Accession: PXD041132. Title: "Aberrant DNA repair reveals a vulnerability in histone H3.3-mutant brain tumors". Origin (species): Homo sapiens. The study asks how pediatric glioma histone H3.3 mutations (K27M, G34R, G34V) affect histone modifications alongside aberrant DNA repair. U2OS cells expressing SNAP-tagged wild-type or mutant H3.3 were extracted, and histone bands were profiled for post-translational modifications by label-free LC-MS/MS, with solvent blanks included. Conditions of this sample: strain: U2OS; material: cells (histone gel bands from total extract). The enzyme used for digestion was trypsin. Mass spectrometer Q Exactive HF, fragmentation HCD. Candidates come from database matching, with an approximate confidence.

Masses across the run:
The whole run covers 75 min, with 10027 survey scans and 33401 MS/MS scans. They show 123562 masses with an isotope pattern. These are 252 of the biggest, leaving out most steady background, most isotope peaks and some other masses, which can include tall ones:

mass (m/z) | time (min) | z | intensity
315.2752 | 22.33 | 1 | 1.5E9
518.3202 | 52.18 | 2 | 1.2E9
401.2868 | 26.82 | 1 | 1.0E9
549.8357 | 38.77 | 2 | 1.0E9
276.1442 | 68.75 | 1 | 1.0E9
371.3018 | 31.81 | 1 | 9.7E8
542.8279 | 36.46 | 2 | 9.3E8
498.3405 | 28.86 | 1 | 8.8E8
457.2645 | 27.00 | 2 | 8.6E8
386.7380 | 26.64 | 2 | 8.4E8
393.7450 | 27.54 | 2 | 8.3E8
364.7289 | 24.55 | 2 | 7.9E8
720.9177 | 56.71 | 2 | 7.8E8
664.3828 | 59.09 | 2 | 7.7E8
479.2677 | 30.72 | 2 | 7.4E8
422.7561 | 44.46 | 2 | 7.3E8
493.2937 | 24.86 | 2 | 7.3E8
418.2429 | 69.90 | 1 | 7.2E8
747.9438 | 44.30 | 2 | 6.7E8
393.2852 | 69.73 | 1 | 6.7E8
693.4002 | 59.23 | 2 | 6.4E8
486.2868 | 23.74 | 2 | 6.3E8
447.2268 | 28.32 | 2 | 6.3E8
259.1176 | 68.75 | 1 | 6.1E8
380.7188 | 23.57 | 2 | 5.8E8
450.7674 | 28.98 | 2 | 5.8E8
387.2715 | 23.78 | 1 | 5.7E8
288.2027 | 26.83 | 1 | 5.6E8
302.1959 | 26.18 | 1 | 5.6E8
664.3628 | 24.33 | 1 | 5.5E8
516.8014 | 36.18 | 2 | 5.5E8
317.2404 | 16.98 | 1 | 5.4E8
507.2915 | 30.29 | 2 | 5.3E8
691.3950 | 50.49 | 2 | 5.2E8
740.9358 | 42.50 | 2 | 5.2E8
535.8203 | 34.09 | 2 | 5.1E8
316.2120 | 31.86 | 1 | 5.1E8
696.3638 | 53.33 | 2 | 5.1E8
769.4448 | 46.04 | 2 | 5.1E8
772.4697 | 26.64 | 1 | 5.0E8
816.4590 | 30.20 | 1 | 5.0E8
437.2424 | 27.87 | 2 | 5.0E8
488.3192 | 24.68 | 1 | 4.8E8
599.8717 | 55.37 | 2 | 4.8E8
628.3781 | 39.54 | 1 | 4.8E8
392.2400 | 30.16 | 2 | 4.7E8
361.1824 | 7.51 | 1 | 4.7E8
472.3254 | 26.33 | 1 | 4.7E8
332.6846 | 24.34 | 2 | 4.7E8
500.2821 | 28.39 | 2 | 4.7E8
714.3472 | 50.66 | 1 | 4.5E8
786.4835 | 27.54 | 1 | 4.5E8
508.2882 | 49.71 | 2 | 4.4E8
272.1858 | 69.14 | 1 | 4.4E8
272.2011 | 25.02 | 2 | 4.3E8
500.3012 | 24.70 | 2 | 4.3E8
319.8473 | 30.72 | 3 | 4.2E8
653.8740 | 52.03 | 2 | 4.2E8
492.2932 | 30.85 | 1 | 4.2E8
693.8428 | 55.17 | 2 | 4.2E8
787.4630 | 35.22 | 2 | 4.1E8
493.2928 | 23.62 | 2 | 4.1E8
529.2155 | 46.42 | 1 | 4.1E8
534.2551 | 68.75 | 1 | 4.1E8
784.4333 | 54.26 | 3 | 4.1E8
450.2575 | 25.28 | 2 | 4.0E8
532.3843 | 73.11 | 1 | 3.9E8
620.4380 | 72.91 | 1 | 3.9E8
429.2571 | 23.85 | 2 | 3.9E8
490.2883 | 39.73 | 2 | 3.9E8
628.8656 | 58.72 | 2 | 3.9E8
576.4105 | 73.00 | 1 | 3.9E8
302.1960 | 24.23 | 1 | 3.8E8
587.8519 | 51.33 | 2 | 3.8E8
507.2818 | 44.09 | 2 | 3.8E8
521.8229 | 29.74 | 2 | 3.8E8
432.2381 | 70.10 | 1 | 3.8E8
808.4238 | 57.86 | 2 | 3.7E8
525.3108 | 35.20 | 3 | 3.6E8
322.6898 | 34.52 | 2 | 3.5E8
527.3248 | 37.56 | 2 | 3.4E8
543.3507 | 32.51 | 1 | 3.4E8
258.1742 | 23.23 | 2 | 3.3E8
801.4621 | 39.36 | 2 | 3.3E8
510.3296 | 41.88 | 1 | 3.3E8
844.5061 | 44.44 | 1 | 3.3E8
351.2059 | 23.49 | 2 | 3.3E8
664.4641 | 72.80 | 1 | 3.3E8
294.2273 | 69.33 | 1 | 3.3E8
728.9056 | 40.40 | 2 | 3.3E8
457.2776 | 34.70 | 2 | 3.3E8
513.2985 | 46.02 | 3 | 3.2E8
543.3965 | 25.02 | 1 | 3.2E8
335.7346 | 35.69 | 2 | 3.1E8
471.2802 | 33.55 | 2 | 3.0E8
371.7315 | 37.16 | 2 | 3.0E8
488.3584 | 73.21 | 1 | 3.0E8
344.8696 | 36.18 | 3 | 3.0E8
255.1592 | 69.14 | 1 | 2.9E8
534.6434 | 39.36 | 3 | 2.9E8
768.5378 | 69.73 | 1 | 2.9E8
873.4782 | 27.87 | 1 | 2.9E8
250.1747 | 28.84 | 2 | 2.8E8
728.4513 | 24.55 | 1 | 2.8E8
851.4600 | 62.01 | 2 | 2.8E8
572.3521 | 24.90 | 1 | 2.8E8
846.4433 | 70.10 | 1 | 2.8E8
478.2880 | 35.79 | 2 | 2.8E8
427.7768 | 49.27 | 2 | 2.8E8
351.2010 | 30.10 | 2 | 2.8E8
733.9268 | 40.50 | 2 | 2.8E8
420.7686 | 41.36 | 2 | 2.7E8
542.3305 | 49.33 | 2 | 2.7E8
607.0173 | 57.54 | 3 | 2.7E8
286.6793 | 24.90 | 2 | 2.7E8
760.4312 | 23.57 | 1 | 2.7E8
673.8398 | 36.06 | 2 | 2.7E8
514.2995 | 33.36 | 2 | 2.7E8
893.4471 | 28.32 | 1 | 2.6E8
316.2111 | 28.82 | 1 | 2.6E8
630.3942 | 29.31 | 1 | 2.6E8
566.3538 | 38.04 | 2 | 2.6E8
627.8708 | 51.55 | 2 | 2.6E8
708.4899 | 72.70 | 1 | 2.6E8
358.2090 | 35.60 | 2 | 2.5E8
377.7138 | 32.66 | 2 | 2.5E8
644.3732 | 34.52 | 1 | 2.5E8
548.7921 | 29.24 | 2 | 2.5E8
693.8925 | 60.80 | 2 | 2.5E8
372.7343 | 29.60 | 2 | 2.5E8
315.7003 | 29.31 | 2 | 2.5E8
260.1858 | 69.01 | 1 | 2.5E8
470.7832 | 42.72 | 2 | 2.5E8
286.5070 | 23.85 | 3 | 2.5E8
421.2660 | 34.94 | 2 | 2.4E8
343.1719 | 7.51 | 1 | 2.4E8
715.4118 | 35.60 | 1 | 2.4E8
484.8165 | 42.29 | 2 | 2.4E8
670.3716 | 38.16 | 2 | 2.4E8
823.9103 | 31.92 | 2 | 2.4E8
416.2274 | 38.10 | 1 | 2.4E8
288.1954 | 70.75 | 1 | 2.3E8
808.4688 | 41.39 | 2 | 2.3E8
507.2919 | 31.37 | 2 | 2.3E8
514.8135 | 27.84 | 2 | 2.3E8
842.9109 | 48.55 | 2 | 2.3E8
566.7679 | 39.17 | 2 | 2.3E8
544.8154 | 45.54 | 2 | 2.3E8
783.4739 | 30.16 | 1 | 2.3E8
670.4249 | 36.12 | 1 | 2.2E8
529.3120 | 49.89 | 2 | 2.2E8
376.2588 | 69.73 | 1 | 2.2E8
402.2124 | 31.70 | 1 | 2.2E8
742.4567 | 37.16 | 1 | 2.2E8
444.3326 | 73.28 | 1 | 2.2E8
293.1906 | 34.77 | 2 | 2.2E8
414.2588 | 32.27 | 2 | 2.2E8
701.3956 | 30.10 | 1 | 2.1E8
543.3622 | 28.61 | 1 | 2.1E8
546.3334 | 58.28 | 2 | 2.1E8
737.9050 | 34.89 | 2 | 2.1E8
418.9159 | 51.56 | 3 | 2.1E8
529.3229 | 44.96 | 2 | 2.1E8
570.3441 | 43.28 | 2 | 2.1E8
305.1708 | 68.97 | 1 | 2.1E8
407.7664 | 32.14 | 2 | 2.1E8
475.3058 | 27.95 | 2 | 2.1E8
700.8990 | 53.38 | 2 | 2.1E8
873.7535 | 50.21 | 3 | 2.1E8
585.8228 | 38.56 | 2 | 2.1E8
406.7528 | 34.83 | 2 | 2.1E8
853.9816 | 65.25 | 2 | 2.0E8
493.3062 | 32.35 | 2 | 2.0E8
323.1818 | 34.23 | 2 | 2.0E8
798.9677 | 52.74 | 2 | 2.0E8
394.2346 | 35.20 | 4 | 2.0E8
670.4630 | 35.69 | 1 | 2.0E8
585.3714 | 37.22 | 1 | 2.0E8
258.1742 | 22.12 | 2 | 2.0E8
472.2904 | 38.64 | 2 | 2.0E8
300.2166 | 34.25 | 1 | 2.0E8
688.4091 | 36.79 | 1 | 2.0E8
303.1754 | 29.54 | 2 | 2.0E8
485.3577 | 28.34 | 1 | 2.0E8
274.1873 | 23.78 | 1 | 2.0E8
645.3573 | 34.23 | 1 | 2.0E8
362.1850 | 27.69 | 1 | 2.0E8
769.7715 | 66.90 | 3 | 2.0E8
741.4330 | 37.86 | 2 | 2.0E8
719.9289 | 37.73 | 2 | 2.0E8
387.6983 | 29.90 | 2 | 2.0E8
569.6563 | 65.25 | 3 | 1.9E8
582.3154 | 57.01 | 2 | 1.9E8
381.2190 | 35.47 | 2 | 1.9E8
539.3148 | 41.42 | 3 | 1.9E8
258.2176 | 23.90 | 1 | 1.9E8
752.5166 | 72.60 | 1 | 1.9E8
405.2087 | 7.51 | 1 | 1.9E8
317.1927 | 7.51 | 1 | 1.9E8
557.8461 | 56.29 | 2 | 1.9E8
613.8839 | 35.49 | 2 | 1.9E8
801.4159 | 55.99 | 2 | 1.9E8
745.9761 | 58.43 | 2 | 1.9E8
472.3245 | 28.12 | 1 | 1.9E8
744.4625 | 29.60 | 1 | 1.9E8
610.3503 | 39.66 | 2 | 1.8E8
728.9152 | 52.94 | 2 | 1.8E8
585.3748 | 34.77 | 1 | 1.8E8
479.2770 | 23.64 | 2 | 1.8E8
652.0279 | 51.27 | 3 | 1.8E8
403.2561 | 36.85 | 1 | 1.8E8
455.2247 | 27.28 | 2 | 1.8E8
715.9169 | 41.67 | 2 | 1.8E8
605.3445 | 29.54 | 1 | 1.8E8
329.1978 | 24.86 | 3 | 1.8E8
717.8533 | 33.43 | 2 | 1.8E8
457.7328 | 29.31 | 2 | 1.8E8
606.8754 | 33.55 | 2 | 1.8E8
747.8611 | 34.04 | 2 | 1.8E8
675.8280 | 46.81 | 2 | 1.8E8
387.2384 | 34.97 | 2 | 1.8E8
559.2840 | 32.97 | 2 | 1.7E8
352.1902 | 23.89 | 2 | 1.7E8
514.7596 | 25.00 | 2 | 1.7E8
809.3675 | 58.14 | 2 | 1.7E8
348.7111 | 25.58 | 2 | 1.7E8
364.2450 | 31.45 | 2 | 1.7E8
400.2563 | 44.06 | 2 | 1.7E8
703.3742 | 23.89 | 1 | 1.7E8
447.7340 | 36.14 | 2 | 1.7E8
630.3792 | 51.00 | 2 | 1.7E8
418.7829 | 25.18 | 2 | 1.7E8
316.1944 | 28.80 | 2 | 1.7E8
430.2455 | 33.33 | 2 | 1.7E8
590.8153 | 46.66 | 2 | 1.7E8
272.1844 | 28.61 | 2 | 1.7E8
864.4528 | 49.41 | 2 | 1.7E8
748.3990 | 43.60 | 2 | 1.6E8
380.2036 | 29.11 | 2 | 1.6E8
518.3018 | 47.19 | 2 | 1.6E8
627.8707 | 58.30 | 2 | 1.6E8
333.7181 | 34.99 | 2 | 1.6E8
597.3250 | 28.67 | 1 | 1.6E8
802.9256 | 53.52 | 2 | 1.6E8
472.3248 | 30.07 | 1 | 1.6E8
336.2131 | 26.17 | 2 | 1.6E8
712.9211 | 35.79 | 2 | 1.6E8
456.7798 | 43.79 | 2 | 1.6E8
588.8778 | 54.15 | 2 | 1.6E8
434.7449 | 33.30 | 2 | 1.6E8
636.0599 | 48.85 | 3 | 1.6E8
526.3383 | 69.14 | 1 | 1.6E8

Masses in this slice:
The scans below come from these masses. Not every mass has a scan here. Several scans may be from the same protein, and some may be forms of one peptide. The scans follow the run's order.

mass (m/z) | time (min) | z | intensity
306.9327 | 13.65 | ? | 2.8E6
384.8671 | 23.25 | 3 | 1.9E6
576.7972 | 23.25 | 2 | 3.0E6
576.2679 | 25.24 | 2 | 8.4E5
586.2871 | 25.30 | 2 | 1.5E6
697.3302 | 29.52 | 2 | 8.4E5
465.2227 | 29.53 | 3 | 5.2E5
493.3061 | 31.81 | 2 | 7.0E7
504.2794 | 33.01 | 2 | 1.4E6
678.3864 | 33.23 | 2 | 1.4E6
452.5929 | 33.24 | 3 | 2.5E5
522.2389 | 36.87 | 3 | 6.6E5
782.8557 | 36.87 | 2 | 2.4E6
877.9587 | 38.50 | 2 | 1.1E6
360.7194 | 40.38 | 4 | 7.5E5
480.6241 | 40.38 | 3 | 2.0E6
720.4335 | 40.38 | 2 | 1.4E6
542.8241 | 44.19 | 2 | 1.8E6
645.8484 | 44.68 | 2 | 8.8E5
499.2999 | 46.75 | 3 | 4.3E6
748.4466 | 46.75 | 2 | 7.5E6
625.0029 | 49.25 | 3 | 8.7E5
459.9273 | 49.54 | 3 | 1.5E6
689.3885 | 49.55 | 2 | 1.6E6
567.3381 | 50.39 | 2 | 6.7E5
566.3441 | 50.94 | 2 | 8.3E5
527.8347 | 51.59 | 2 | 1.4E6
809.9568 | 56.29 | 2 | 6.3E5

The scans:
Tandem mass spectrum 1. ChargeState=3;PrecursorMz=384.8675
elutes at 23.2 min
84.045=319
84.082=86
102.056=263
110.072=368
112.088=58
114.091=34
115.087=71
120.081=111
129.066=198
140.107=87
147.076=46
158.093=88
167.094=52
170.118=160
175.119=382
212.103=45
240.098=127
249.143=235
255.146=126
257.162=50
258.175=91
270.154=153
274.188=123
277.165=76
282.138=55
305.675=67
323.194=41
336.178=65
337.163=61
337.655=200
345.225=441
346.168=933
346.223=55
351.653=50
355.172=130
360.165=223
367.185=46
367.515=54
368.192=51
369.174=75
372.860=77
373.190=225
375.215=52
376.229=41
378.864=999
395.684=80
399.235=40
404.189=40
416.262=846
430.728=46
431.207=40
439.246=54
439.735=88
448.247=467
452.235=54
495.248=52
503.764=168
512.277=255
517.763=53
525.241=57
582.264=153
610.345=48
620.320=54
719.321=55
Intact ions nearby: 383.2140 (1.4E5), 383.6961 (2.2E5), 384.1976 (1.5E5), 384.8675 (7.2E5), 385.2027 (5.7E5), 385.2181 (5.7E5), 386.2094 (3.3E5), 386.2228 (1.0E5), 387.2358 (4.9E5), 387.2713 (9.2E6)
What each peak is: 378.864 (prec-H2O+++) | 416.262 (y4+) | 448.247 (y8++) | 345.225 (y3+) | 175.119 (y1+) | 110.072 (immonium H) | 84.045 (immonium E-H2O) | 102.056 (a1+) | 512.277 (y9++) | 360.165 (b6-H2O++) | 503.764 (y9-NH3++) | 582.264 (b5-H2O+) | 240.098 (b2-H2O+) | 274.188 (y2+) | 439.735 (y8-NH3++) | 158.093 (y1-NH3+) | 395.684 (b7-H2O++) | 277.165 (y5++) | 369.174 (b6++) | 305.675 (y6++) | 337.163 (int. GHAA) | 112.088 (immonium R-NH3) | 525.241 (b4-H2O+) | 719.321 (b6-H2O+) | 439.246 (y8-H2O++) | 375.215 (y7-NH3++) | 257.162 (y2-NH3+) | 610.345 (y6+) | 431.207 (b8-H2O++) | 399.235 (y4-NH3+)
Possible identities:
1. EQERGHAAVR - 0.99

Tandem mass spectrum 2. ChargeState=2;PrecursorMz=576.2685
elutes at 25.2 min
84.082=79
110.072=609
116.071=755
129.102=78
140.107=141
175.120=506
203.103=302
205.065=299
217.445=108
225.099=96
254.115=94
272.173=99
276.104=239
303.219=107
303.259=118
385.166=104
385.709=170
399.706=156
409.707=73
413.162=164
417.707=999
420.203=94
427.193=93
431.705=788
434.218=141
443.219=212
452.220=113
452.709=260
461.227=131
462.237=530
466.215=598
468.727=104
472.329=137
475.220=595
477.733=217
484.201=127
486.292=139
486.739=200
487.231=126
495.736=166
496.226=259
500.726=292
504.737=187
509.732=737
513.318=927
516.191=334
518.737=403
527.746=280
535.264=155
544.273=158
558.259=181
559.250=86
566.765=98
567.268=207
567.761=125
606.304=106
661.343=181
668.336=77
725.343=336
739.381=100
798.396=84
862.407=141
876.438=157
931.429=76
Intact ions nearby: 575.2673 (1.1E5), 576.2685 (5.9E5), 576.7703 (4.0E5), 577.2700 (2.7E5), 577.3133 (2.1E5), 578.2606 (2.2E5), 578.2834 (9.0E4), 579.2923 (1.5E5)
What each peak is: 431.705 (b8++) | 116.071 (y1+) | 509.732 (b10-H2O++) | 110.072 (immonium H) | 466.215 (b9-H2O++) | 475.220 (b9++) | 518.737 (b10++) | 725.343 (b7+) | 203.103 (y2+) | 205.065 (b2+) | 276.104 (b3+) | 567.268 (prec-H2O++) | 661.343 (b7-CH4SO+) | 413.162 (b4+) | 544.273 (prec-CH4SO++) | 876.438 (y8+) | 862.407 (b8+) | 484.201 (b5+) | 567.761 (prec-NH3++) | 385.166 (a4+) | 739.381 (y7+) | 225.099 (int. HS) | 420.203 (b5-CH4SO+) | 427.193 (y4+) | 668.336 (y6+) | 931.429 (b9-H2O+)
Possible identities:
1. M(ox)GAHAGK(prop)HSSP - 0.90

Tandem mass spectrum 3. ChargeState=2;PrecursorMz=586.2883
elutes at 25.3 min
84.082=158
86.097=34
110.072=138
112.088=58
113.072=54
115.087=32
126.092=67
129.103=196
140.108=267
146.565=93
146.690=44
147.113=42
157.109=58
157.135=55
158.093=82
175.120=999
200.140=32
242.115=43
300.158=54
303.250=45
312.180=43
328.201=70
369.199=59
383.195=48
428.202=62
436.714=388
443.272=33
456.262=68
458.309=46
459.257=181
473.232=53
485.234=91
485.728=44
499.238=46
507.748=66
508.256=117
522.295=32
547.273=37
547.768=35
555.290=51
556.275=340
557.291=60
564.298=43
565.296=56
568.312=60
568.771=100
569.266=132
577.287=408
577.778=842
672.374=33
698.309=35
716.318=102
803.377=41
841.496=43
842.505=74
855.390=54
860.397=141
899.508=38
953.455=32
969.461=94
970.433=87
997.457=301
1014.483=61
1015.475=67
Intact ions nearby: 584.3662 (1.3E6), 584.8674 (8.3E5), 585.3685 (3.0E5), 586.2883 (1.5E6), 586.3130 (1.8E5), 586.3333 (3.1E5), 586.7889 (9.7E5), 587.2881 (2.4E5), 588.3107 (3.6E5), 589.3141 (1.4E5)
What each peak is: 175.120 (y1+) | 577.778 (prec-NH3++) | 577.287 (prec-H2O++) | 436.714 (y7++) | 997.457 (b8+) | 860.397 (b7+) | 110.072 (immonium H) | 569.266 (y5-H2O+) | 716.318 (y6+) | 969.461 (a8+) | 158.093 (y1-NH3+) | 456.262 (b3+) | 428.202 (y7-NH3++) | 369.199 (y3+) | 112.088 (immonium R-NH3) | 157.109 (y1-H2O+) | 157.135 (a1+) | 300.158 (b2+) | 855.390 (y7-NH3+) | 312.180 (y2+) | 803.377 (b6+) | 698.309 (y6-H2O+)
Possible identities:
1. K(prop)DRESMGHR - 0.90

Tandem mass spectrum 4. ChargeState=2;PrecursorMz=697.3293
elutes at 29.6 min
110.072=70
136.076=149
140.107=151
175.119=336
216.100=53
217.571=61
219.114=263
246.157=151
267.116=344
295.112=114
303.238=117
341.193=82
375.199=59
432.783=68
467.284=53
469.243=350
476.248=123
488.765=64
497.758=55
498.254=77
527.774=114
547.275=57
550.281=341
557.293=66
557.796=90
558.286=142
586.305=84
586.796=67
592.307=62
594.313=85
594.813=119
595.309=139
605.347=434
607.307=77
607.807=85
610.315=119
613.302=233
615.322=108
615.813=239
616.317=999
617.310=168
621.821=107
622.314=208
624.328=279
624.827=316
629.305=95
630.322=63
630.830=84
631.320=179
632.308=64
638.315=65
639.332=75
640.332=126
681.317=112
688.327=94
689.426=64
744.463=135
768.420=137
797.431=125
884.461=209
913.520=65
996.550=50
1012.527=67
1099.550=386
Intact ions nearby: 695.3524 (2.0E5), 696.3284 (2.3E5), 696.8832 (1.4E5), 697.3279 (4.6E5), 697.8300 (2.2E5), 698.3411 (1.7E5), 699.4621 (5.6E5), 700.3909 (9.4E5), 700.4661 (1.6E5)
What each peak is: 1099.550 (y9+) | 267.116 (a2+) | 550.281 (y9++) | 175.119 (y1+) | 613.302 (y5+) | 884.461 (y7+) | 246.157 (y2+) | 136.076 (immonium Y) | 797.431 (y6+) | 476.248 (y4+) | 295.112 (b2+) | 688.327 (prec-H2O++) | 498.254 (y8-NH3++) | 110.072 (immonium H) | 1012.527 (y8+) | 375.199 (y3+) | 497.758 (y8-H2O++)
Possible identities:
1. YMSQSK(prop)HTEAR - 0.90

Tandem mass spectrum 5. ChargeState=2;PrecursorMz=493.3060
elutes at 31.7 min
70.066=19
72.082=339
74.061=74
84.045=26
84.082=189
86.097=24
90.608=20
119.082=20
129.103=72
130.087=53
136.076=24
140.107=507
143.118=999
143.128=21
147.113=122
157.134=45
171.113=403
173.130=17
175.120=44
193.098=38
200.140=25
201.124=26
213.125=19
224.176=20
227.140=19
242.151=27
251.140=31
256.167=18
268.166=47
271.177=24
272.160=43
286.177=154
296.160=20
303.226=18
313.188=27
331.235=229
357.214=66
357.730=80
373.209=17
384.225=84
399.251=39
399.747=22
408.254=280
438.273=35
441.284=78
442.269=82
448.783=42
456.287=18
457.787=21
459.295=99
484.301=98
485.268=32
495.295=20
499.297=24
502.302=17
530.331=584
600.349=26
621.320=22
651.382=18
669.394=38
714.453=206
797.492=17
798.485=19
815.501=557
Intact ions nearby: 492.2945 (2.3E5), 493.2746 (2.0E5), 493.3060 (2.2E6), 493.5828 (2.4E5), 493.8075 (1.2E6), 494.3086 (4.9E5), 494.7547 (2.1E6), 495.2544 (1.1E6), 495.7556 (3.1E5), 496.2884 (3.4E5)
What each peak is: 143.118 (a2+) | 530.331 (y4+) | 815.501 (y6+) | 171.113 (b2+) | 72.082 (immonium V) | 408.254 (y6++) | 331.235 (y2+) | 714.453 (y5+) | 84.082 (immonium K-NH3) | 286.177 (int. TK(prop)) | 147.113 (y1+) | 459.295 (y3+) | 484.301 (prec-H2O++) | 384.225 (int. K(prop)AQ) | 442.269 (y3-NH3+) | 357.730 (y5++) | 441.284 (y3-H2O+) | 74.061 (immonium T) | 129.103 (y1-H2O+) | 357.214 (int. TK(prop)A) | 130.087 (y1-NH3+) | 268.166 (int. TK(prop)-H2O) | 272.160 (b3+) | 448.783 (y7-H2O++) | 399.251 (y6-H2O++) | 438.273 (b4-H2O+) | 313.188 (int. QK(prop)) | 201.124 (int. VT) | 84.045 (immonium Q-NH3) | 457.787 (y7++) | 456.287 (b4+) | 256.167 (int. K(prop)A) | 173.130 (int. VT-CO) | 797.492 (y6-H2O+)
Possible identities:
1. AVTK(prop)AQK(prop)K - 0.90

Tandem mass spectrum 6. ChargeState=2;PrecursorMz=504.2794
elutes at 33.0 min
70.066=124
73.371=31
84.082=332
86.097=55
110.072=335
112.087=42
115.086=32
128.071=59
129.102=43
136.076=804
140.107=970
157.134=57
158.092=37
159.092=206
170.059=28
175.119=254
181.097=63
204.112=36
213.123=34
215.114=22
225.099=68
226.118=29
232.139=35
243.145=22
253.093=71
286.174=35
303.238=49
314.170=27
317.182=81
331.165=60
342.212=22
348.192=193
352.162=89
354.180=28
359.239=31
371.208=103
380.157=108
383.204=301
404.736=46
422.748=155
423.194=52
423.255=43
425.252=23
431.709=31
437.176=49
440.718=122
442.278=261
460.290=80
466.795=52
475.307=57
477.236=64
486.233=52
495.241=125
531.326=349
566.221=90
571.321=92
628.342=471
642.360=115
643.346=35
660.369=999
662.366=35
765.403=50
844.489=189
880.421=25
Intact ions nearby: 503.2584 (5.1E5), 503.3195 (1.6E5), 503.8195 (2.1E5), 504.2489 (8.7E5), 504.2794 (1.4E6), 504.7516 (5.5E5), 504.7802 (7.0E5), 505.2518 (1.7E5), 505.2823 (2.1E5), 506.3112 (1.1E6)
What each peak is: 660.369 (y5+) | 136.076 (immonium Y) | 531.326 (y4+) | 442.278 (y3-H2O+) | 175.119 (y1+) | 348.192 (b2+) | 844.489 (y6+) | 422.748 (y6++) | 642.360 (y5-H2O+) | 460.290 (y3+) | 477.236 (b3+) | 331.165 (b2-NH3+) | 112.087 (immonium R-NH3) | 158.092 (y1-NH3+) | 286.174 (int. TK(prop)) | 643.346 (y5-NH3+) | 359.239 (y2+) | 314.170 (int. K(prop)E) | 342.212 (y2-NH3+)
Possible identities:
1. YK(prop)EATK(prop)R - 0.90

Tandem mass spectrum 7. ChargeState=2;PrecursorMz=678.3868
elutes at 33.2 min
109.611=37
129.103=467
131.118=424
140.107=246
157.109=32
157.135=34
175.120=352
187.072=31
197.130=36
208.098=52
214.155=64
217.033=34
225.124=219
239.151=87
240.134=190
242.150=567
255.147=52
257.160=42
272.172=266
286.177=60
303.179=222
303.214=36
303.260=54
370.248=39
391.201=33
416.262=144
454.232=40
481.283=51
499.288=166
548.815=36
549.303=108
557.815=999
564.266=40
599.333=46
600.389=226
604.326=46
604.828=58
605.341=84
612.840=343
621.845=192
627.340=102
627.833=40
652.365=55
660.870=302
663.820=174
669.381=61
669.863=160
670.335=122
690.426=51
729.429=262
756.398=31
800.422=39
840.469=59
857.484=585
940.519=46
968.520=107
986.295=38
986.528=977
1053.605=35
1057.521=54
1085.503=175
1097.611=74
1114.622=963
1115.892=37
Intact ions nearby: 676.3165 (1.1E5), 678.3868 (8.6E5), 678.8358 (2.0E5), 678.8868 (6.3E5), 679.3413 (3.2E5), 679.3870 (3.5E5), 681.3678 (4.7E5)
What each peak is: 557.815 (y8++) | 986.528 (y7+) | 1114.622 (y8+) | 857.484 (y6+) | 242.150 (b2+) | 175.120 (y1+) | 612.840 (y9-H2O++) | 729.429 (y5+) | 600.389 (y4+) | 303.179 (y2+) | 225.124 (b2-NH3+) | 621.845 (y9++) | 499.288 (b4+) | 416.262 (y3+) | 549.303 (y8-NH3++) | 968.520 (y7-H2O+) | 627.340 (b5+) | 214.155 (a2+) | 669.381 (prec-H2O++) | 840.469 (y6-NH3+) | 481.283 (b4-H2O+) | 940.519 (b7+) | 257.160 (int. QK) | 370.248 (b3+) | 548.815 (y8-H2O++) | 1053.605 (b8+) | 157.109 (y1-H2O+) | 756.398 (b6+)
Possible identities:
1. LQKEQEK(prop)LQR - 0.90

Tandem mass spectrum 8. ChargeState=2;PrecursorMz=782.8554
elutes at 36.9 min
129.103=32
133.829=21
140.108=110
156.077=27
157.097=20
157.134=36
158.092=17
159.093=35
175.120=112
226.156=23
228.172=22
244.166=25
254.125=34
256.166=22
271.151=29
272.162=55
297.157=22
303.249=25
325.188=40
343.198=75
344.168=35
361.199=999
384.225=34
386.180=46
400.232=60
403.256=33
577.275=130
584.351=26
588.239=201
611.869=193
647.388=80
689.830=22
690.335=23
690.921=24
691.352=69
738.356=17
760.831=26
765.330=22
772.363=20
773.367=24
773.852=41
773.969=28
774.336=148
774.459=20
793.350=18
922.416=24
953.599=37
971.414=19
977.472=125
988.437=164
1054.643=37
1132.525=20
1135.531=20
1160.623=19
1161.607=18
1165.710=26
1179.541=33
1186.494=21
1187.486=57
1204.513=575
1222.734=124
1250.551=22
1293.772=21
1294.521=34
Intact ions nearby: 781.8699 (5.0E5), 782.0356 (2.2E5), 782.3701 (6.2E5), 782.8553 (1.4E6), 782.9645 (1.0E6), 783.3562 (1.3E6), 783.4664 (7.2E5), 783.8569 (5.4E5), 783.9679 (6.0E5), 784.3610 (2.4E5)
What each peak is: 361.199 (y2+) | 1204.513 (b10+) | 588.239 (b5+) | 988.437 (b8+) | 774.336 (prec-NH3++) | 577.275 (y4+) | 977.472 (y7+) | 175.120 (y1+) | 1187.486 (b10-NH3+) | 386.180 (b3+) | 773.852 (prec-H2O++) | 159.093 (immonium W) | 254.125 (b2-NH3+) | 1179.541 (y9+) | 271.151 (b2+) | 1186.494 (b10-H2O+) | 772.363 (b6+) | 971.414 (b8-NH3+) | 793.350 (y6+) | 158.092 (y1-NH3+)
Possible identities:
1. NRDSDK(prop)TDTDWR - 0.90

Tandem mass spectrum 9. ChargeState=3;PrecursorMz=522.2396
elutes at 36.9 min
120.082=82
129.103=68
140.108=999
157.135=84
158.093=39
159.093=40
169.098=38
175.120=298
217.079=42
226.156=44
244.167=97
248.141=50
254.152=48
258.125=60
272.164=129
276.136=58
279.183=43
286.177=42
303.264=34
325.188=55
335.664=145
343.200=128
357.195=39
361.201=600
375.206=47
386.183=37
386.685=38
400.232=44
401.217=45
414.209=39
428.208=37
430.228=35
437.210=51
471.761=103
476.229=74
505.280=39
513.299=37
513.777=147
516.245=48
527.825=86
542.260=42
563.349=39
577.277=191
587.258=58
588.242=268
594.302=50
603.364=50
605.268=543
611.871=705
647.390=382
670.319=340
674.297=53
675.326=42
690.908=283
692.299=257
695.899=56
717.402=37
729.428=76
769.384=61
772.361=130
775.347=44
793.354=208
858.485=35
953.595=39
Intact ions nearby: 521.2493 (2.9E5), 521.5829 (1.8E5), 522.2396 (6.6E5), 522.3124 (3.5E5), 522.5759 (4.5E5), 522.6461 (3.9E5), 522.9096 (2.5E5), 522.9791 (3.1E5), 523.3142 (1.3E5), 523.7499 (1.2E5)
The same neutral mass as scan 8, at another charge and at about the same time. Recurring here: that scan's b3+, b5+, b6+, y1+, y2+, y4+ and y6+.
What each peak is: 361.201 (y2+) | 175.120 (y1+) | 588.242 (b5+) | 692.299 (y5+) | 793.354 (y6+) | 577.277 (y4+) | 772.361 (b6+) | 476.229 (y3+) | 674.297 (y5-H2O+) | 437.210 (b7++) | 775.347 (y6-H2O+) | 159.093 (immonium W) | 158.093 (y1-NH3+) | 386.685 (b6++) | 386.183 (b3+) | 428.208 (b7-H2O++)
Possible identities:
1. NRDSDK(prop)TDTDWR - 0.90

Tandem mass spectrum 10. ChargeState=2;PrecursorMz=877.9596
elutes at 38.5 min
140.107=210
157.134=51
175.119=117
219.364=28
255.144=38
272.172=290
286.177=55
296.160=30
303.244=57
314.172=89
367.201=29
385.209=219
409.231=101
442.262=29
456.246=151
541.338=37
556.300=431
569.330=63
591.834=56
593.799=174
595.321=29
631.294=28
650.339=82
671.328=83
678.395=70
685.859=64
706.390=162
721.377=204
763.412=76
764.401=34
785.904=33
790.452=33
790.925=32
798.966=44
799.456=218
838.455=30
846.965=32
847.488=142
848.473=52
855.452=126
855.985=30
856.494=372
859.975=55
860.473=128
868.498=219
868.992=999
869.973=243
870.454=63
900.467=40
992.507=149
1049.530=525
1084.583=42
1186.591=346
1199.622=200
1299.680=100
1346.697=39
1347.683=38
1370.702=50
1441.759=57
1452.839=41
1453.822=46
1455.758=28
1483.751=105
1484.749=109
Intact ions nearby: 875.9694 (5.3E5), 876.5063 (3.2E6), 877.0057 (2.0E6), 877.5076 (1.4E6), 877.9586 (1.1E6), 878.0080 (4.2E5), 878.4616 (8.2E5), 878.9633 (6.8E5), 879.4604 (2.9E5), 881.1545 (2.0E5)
What each peak is: 1049.530 (y8+) | 556.300 (y4+) | 1186.591 (y9+) | 272.172 (y2+) | 385.209 (b3+) | 721.377 (y12++) | 1199.622 (b10+) | 593.799 (y9++) | 706.390 (b6+) | 456.246 (b4+) | 992.507 (y7+) | 855.452 (y6+) | 175.119 (y1+) | 1484.749 (b12+ iso1) | 1483.751 (b12+) | 409.231 (y3+) | 1299.680 (y10+) | 314.172 (b2+) | 671.328 (y5+) | 650.339 (y10++) | 763.412 (b7+) | 678.395 (a6+) | 685.859 (y11++) | 569.330 (b5+) | 1441.759 (y12+) | 286.177 (a2+) | 157.134 (a1+) | 1370.702 (y11+) | 1084.583 (b9+) | 900.467 (b8+) | 1346.697 (b11+) | 255.144 (y2-NH3+) | 541.338 (a5+) | 785.904 (y13++) | 296.160 (b2-H2O+) | 367.201 (b3-H2O+) | 1455.758 (a12+)
Possible identities:
1. (prop)-KEAALHGHK(prop)DFHPR - 0.80
2. K(prop)EAALHGHK(prop)DFHPR - 0.10
Positional isomers that this scan does not fully resolve.

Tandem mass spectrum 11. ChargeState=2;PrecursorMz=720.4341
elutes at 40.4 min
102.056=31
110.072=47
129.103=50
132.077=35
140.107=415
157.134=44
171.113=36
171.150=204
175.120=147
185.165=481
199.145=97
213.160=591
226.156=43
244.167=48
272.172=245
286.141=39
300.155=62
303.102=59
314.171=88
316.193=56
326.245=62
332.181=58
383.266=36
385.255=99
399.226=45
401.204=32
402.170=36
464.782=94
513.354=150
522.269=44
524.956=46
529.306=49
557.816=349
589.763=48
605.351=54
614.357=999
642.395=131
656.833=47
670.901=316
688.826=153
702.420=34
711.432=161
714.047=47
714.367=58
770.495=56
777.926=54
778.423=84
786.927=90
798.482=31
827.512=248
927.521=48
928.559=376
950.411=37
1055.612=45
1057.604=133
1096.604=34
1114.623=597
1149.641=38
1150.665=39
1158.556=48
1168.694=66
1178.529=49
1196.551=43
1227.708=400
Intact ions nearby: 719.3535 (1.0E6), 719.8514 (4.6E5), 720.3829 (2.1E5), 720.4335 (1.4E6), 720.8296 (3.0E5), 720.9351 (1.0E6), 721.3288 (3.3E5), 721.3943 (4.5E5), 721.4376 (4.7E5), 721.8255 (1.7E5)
What each peak is: 614.357 (y11++) | 1114.623 (y10+) | 213.160 (b2+) | 185.165 (a2+) | 1227.708 (y11+) | 928.559 (y8+) | 557.816 (y10++) | 670.901 (y12++) | 827.512 (y7+) | 272.172 (y2+) | 711.432 (prec-H2O++) | 513.354 (y4+) | 175.120 (y1+) | 1057.604 (y9+) | 642.395 (y5+) | 385.255 (y3+) | 464.782 (y8++) | 1168.694 (b11+) | 300.155 (int. LGE) | 326.245 (b3+) | 770.495 (y6+) | 605.351 (y11-H2O++) | 529.306 (y9++) | 927.521 (b9+) | 1055.612 (b10+) | 171.113 (int. LG) | 383.266 (b4+) | 1096.604 (y10-H2O+) | 401.204 (int. LGET) | 102.056 (immonium E)
Possible identities:
1. VLLGETGKEKLPR - 0.99

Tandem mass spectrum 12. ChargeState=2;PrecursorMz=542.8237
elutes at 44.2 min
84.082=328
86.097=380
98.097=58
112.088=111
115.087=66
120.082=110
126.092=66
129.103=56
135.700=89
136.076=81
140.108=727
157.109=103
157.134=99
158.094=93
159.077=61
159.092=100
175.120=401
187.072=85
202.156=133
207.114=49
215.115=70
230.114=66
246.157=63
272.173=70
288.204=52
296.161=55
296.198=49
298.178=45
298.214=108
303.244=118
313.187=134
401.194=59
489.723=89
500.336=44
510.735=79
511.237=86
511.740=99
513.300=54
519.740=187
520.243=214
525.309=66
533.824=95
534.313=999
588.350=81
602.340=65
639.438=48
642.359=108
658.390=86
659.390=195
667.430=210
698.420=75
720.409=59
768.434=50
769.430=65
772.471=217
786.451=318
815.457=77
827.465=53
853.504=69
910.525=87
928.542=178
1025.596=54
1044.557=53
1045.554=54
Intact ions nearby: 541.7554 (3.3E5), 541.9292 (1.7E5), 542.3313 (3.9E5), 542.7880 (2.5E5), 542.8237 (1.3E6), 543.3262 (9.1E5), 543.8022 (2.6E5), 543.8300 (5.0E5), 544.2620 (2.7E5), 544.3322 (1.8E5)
What each peak is: 534.313 (prec-NH3++) | 175.120 (y1+) | 86.097 (immonium L/I) | 667.430 (b5+) | 928.542 (y7+) | 112.088 (immonium R-NH3) | 157.109 (y1-H2O+) | 159.092 (immonium W) | 533.824 (prec-H2O++) | 158.094 (y1-NH3+) | 910.525 (b7+) | 815.457 (y6+) | 215.115 (y2-NH3+) | 853.504 (b6+) | 602.340 (y4+) | 401.194 (y3-NH3+) | 639.438 (a5+)
Possible identities:
1. RLNVK(prop)WGR - 0.90

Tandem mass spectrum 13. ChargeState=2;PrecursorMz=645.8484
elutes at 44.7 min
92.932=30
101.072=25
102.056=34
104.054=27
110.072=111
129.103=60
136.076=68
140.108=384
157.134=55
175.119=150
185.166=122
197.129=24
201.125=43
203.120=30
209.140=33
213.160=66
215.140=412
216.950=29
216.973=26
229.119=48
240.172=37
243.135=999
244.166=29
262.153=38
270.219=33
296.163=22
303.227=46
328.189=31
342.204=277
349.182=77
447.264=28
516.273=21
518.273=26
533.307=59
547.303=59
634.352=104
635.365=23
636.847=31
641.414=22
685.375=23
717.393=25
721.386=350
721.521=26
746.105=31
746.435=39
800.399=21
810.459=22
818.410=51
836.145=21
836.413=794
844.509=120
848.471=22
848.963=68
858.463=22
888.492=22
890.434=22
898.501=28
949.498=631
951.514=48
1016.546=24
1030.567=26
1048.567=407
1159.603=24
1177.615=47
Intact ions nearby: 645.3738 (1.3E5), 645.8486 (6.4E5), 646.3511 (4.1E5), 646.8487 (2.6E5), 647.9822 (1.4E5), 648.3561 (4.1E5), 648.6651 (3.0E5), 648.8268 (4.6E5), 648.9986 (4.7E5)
What each peak is: 243.135 (b2+) | 836.413 (y7+) | 949.498 (y8+) | 215.140 (a2+) | 1048.567 (y9+) | 721.386 (y6+) | 342.204 (b3+) | 175.119 (y1+) | 185.166 (int. VL-CO) | 634.352 (y5+) | 349.182 (y3+) | 213.160 (int. VL) | 533.307 (y4+) | 818.410 (y7-H2O+) | 229.119 (int. EV) | 1177.615 (y10+) | 201.125 (int. EV-CO) | 262.153 (y2+) | 102.056 (immonium E) | 328.189 (int. VLD) | 636.847 (prec-H2O++) | 1159.603 (y10-H2O+)
Possible identities:
1. LEVLDSTK(prop)SSR - 0.90

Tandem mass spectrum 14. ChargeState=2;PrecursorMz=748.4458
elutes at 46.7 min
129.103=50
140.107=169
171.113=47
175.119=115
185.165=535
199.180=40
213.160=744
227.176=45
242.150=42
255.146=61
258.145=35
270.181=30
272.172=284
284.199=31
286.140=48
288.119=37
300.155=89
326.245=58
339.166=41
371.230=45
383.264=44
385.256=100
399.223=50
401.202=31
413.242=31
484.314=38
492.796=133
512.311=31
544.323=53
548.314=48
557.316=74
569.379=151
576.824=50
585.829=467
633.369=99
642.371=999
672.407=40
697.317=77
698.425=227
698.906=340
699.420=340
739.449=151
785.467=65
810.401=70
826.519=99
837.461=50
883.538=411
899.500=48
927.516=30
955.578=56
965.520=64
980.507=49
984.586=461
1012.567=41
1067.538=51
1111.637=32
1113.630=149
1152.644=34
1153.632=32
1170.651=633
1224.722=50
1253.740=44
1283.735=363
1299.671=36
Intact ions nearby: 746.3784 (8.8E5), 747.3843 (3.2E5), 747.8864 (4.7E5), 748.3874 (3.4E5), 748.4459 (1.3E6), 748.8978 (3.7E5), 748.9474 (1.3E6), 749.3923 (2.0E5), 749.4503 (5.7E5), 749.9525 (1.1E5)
Against scan 11, this peptide measures about 56.02 Da heavier. Recurring here: scan 11's b2+, b3+, b4+, b9+, y1+, y2+ and y3+. Moved by the same mass: scan 11's b10+ to 1111.637, b11+ to 1224.722, y4+ to 569.379, y5+ to 698.425, y6+ to 826.519.
What each peak is: 642.371 (y11++) | 213.160 (b2+) | 1170.651 (y10+) | 185.165 (a2+) | 585.829 (y10++) | 984.586 (y8+) | 883.538 (y7+) | 1283.735 (y11+) | 698.906 (y12++) | 272.172 (y2+) | 698.425 (y5+) | 739.449 (prec-H2O++) | 569.379 (y4+) | 1113.630 (y9+) | 492.796 (y8++) | 175.119 (y1+) | 385.256 (y3+) | 633.369 (y11-H2O++) | 826.519 (y6+) | 300.155 (int. LGE) | 557.316 (y9++) | 255.146 (y2-NH3+) | 326.245 (b3+) | 576.824 (y10-H2O++) | 1224.722 (b11+) | 548.314 (y9-H2O++) | 171.113 (int. LG) | 227.176 (int. LL) | 383.264 (b4+) | 199.180 (int. LL-CO) | 484.314 (a5+) | 288.119 (int. GET) | 258.145 (int. KE) | 1152.644 (y10-H2O+) | 1111.637 (b10+) | 1153.632 (y10-NH3+) | 284.199 (int. LLG) | 401.202 (int. LGET) | 413.242 (int. LLGE) | 512.311 (b5+) | 927.516 (b9+)
Possible identities:
1. VLLGETGKEK(prop)LPR - 0.90

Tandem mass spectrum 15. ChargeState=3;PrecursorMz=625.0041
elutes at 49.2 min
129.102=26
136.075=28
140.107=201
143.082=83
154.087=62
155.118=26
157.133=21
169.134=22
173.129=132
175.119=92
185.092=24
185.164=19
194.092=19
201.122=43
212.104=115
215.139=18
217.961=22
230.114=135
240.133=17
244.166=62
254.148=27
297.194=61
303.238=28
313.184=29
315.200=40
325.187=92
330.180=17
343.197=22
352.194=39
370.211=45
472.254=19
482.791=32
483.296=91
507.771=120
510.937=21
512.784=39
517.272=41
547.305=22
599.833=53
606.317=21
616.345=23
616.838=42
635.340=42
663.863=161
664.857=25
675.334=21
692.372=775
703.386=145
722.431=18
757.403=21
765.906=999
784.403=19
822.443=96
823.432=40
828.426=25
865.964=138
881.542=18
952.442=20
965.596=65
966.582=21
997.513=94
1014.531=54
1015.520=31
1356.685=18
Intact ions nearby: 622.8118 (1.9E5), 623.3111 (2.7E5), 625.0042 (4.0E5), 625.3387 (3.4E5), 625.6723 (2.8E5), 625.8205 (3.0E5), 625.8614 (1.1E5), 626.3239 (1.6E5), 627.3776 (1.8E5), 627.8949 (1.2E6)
What each peak is: 765.906 (y14++) | 692.372 (y13++) | 663.863 (y12++) | 703.386 (y6+) | 865.964 (y16++) | 230.114 (b3+) | 173.129 (int. SI-CO) | 507.771 (y9++) | 212.104 (b3-H2O+) | 822.443 (y15++) | 997.513 (y9-NH3+) | 175.119 (y1+) | 325.187 (b4-H2O+) | 143.082 (b2+) | 1014.531 (y9+) | 599.833 (y10++) | 370.211 (int. GGAK(prop)) | 201.122 (int. SI) | 352.194 (y6++) | 343.197 (b4+) | 472.254 (b5-H2O+)
Possible identities:
1. AASIFGGAK(prop)PVDTAARER - 0.90

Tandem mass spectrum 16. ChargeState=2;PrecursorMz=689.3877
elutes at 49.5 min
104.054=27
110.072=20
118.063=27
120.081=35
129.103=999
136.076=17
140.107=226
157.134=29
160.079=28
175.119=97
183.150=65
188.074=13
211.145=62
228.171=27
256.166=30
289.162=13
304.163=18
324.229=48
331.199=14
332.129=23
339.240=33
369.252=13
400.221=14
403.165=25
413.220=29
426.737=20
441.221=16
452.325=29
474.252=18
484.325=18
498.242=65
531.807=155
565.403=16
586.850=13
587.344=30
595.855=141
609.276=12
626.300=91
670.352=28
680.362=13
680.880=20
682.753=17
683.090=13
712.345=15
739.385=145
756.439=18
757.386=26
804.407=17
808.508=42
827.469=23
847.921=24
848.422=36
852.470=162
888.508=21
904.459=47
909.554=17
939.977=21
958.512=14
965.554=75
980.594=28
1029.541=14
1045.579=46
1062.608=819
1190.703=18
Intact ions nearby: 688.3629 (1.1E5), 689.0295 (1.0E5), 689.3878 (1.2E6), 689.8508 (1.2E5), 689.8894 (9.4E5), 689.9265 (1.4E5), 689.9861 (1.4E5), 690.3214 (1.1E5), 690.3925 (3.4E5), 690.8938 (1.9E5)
What each peak is: nothing assigned
Possible identities: unknown

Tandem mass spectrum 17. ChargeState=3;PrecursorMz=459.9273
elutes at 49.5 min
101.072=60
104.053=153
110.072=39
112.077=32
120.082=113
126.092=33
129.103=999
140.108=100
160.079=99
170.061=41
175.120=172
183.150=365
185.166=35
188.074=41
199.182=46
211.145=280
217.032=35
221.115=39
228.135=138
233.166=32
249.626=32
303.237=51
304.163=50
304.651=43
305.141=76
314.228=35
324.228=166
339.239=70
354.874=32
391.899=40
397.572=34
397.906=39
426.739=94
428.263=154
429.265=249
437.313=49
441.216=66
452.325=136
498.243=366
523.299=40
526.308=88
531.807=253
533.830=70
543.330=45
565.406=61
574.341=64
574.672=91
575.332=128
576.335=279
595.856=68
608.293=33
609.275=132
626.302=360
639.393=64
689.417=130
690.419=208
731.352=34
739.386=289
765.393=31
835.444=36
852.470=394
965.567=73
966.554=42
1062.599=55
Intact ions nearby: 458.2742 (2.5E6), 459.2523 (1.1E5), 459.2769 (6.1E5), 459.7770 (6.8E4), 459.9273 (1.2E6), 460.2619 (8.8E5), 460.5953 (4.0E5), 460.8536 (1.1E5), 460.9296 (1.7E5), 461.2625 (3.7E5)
What each peak is: 852.470 (y7+) | 498.243 (y4+) | 626.302 (y5+) | 739.386 (y6+) | 531.807 (y9++) | 175.120 (y1+) | 324.228 (int. PIL) | 104.053 (immonium M) | 609.275 (y5-NH3+) | 426.739 (y7++) | 526.308 (b4+) | 305.141 (y5-NH3++) | 639.393 (b5+) | 101.072 (immonium Q) | 1062.599 (y9+) | 304.163 (y2+) | 437.313 (int. PILL) | 304.651 (y5-H2O++) | 523.299 (y9-NH3++) | 110.072 (immonium H) | 221.115 (y3++) | 835.444 (y7-NH3+) | 608.293 (y5-H2O+) | 354.874 (y9+++) | 249.626 (y4++)
Possible identities:
1. MK(prop)PILLQGHER - 0.70
2. another sequence or form - 0.30

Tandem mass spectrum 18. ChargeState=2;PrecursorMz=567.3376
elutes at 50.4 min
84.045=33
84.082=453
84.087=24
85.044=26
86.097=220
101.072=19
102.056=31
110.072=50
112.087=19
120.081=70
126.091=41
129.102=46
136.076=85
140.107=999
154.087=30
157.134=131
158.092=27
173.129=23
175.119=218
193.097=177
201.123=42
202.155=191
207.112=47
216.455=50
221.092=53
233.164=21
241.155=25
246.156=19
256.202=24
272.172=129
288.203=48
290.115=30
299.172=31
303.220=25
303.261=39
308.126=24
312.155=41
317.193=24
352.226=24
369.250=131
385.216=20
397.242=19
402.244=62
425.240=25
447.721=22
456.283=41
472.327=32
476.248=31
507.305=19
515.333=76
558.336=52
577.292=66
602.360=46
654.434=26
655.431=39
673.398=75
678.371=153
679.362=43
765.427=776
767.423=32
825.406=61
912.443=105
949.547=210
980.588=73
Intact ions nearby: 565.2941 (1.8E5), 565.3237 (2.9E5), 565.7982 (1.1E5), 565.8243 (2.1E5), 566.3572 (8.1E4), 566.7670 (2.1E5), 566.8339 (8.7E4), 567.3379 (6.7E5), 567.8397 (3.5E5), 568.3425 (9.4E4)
What each peak is: 765.427 (y6+) | 86.097 (immonium L/I) | 175.119 (y1+) | 949.547 (y7+) | 157.134 (a1+) | 369.250 (b2+) | 136.076 (immonium Y) | 515.333 (y4+) | 402.244 (y3+) | 558.336 (prec-H2O++) | 288.203 (y2+) | 456.283 (b3+) | 158.092 (y1-NH3+) | 352.226 (b2-NH3+) | 385.216 (y3-NH3+) | 112.087 (immonium R-NH3)
Possible identities:
1. K(prop)K(prop)SYLNIR - 0.85
2. another sequence or form - 0.15

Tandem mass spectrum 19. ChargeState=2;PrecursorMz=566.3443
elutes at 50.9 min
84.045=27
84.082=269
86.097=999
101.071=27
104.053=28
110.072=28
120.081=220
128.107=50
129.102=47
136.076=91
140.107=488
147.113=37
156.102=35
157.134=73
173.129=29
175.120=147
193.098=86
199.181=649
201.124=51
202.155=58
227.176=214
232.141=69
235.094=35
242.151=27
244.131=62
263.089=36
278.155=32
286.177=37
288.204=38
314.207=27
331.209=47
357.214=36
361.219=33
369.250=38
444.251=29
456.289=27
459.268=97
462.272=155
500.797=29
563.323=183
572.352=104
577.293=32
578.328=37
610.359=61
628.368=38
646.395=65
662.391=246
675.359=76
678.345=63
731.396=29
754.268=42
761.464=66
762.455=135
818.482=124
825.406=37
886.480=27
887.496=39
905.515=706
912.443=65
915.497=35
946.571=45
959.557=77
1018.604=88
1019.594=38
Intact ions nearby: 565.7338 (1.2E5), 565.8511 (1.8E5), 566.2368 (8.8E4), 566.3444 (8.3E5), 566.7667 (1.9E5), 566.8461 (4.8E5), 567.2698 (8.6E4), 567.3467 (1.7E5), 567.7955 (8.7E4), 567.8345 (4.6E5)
What each peak is: 86.097 (immonium L/I) | 905.515 (y8+) | 199.181 (a2+) | 84.082 (immonium K-NH3) | 662.391 (y5+) | 227.176 (b2+) | 563.323 (y4+) | 462.272 (y3+) | 818.482 (y7+) | 1018.604 (y9+) | 761.464 (y6+) | 244.131 (int. SGV) | 201.124 (int. LS) | 129.102 (y1-H2O+) | 887.496 (y8-H2O+) | 286.177 (int. TK(prop)) | 147.113 (y1+) | 357.214 (int. LSGV) | 278.155 (y2+) | 500.797 (y9-H2O++) | 173.129 (int. LS-CO) | 444.251 (y8-H2O++) | 104.053 (immonium M) | 314.207 (b3+)
Possible identities:
1. ILSGVVTK(prop)MK - 0.90

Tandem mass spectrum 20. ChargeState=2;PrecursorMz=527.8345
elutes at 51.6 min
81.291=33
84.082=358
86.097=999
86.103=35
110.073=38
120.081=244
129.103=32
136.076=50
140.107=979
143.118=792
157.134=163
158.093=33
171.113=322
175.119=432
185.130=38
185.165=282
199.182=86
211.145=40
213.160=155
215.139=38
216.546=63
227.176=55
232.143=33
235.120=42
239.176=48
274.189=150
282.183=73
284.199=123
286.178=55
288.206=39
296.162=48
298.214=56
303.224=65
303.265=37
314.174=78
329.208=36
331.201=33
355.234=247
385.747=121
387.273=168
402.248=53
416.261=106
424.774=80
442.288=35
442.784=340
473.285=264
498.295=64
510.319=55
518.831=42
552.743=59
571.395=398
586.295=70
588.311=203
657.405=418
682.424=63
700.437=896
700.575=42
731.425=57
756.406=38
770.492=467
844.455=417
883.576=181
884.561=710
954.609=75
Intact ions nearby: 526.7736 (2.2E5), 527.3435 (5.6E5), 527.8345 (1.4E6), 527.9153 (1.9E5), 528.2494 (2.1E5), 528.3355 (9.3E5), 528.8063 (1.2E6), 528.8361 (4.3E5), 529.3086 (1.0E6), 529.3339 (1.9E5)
What each peak is: 86.097 (immonium L/I) | 700.437 (y5+) | 143.118 (a2+) | 884.561 (y6+) | 175.119 (y1+) | 571.395 (y4+) | 442.784 (y6++) | 171.113 (b2+) | 185.165 (int. IV-CO) | 355.234 (b3+) | 387.273 (y3+) | 213.160 (int. IV) | 274.189 (y2+) | 314.174 (int. K(prop)E) | 498.295 (int. K(prop)EK(prop)) | 682.424 (y5-H2O+) | 298.214 (int. LK(prop)) | 286.178 (int. K(prop)E-CO) | 296.162 (int. K(prop)E-H2O) | 518.831 (prec-H2O++) | 158.093 (y1-NH3+)
Possible identities:
1. GLK(prop)EK(prop)IVR - 0.90

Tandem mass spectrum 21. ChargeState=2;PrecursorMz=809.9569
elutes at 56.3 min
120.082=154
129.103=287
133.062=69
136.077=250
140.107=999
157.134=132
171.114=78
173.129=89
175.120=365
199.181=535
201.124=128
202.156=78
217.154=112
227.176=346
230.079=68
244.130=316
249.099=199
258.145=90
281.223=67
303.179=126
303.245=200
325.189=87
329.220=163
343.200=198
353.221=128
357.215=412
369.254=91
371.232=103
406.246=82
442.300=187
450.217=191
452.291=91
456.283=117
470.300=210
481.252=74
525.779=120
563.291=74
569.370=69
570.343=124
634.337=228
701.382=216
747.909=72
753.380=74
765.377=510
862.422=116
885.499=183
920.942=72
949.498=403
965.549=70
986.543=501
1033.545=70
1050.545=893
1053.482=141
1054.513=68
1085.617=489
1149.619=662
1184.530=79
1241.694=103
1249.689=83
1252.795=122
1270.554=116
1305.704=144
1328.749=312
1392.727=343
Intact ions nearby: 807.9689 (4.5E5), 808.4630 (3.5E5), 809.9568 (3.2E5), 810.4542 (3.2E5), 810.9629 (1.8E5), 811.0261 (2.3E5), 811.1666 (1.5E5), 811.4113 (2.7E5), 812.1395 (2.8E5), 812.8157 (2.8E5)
Against scan 19, the neutral mass is about 487.23 Da heavier. The peaks in common include that scan's b2+. Shifted by that mass: scan 19's y1+ to 634.337 (y4+ here), y2+ to 765.377 (y5+ here), y3+ to 949.498 (y6+ here), y4+ to 1050.545 (y7+ here), y5+ to 1149.619 (y8+ here).
What each peak is: 1050.545 (y7+) | 1149.619 (y8+) | 199.181 (a2+) | 765.377 (y5+) | 986.543 (y7-CH4SO+) | 1085.617 (y8-CH4SO+) | 357.215 (int. LSGV) | 949.498 (y6+) | 175.120 (y1+) | 227.176 (b2+) | 1392.727 (y11+) | 244.130 (int. SGV) | 1328.749 (y11-CH4SO+) | 634.337 (y4+) | 701.382 (y5-CH4SO+) | 470.300 (b5+) | 343.200 (int. SGVV) | 450.217 (y3+) | 885.499 (y6-CH4SO+) | 1305.704 (y10+) | 353.221 (b4-H2O+) | 201.124 (int. LS) | 303.179 (y2+) | 525.779 (y7++) | 371.232 (b4+) | 452.291 (b5-H2O+) | 258.145 (int. LSG) | 173.129 (int. LS-CO) | 569.370 (b6+)
Possible identities:
1. ILSGVVTK(prop)MK(prop)M(ox)QR - 0.90

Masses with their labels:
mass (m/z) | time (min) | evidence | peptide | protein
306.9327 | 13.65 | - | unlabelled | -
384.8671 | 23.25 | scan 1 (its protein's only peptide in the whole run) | EQERGHAAVR | MRPL57 (rests on one peptide)
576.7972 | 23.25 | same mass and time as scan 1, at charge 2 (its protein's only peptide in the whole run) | EQERGHAAVR | MRPL57 (rests on one peptide)
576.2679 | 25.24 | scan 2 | M(ox)GAHAGK(prop)HSSP | RBM22
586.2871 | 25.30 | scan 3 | K(prop)DRESMGHR | HNRNPF
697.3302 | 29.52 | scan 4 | YMSQSK(prop)HTEAR | GET4
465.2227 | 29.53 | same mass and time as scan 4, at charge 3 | YMSQSK(prop)HTEAR | GET4
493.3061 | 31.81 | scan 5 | AVTK(prop)AQK(prop)K | H2BC5 (or a close relative)
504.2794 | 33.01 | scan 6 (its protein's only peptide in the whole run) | YK(prop)EATK(prop)R | ALKBH1 (rests on one peptide)
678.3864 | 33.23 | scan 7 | LQKEQEK(prop)LQR | EIF4B
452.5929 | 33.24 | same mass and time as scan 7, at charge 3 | LQKEQEK(prop)LQR | EIF4B
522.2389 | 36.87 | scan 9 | NRDSDK(prop)TDTDWR | EIF4B
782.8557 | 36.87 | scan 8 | NRDSDK(prop)TDTDWR | EIF4B
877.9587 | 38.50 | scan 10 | (prop)-KEAALHGHK(prop)DFHPR (site uncertain) | RAB34
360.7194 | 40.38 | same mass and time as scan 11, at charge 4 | VLLGETGKEKLPR | RPS11
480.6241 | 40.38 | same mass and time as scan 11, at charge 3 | VLLGETGKEKLPR | RPS11
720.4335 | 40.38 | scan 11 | VLLGETGKEKLPR | RPS11
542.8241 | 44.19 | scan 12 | RLNVK(prop)WGR | RBM22
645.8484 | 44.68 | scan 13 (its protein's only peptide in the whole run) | LEVLDSTK(prop)SSR | UQCRFS1P1 (or a close relative) (rests on one peptide)
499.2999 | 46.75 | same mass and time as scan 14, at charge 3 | VLLGETGKEK(prop)LPR | RPS11
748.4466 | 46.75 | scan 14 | VLLGETGKEK(prop)LPR | RPS11
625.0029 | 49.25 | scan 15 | AASIFGGAK(prop)PVDTAARER | EIF4B
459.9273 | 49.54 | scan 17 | MK(prop)PILLQGHER (uncertain) | EIF3I, if the peptide is right
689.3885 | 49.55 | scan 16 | unlabelled | -
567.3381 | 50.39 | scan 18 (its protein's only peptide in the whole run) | K(prop)K(prop)SYLNIR | EXOSC8 (rests on one peptide)
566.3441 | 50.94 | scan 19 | ILSGVVTK(prop)MK | RPS11
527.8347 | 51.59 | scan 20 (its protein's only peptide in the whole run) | GLK(prop)EK(prop)IVR | UTP18 (rests on one peptide)
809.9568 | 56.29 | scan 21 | ILSGVVTK(prop)MK(prop)M(ox)QR | RPS11

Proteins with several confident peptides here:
- Scans 2 and 12: 2 peptides of Pre-mRNA-splicing factor RBM22 (RBM22, Q9NW64). These scans cover residues 297-304 and 410-420 of its 420 residues.
- Scans 7, 8, 9 and 15: 3 peptides of Eukaryotic translation initiation factor 4B (EIF4B, P23588). These scans cover residues 189-200, 357-374 and 380-389 of its 611 residues.
- Scans 11, 14, 19 and 21: 3 peptides of Small ribosomal subunit protein uS17 (RPS11, P62280). These scans cover residues 23-35 and 72-84 of its 158 residues.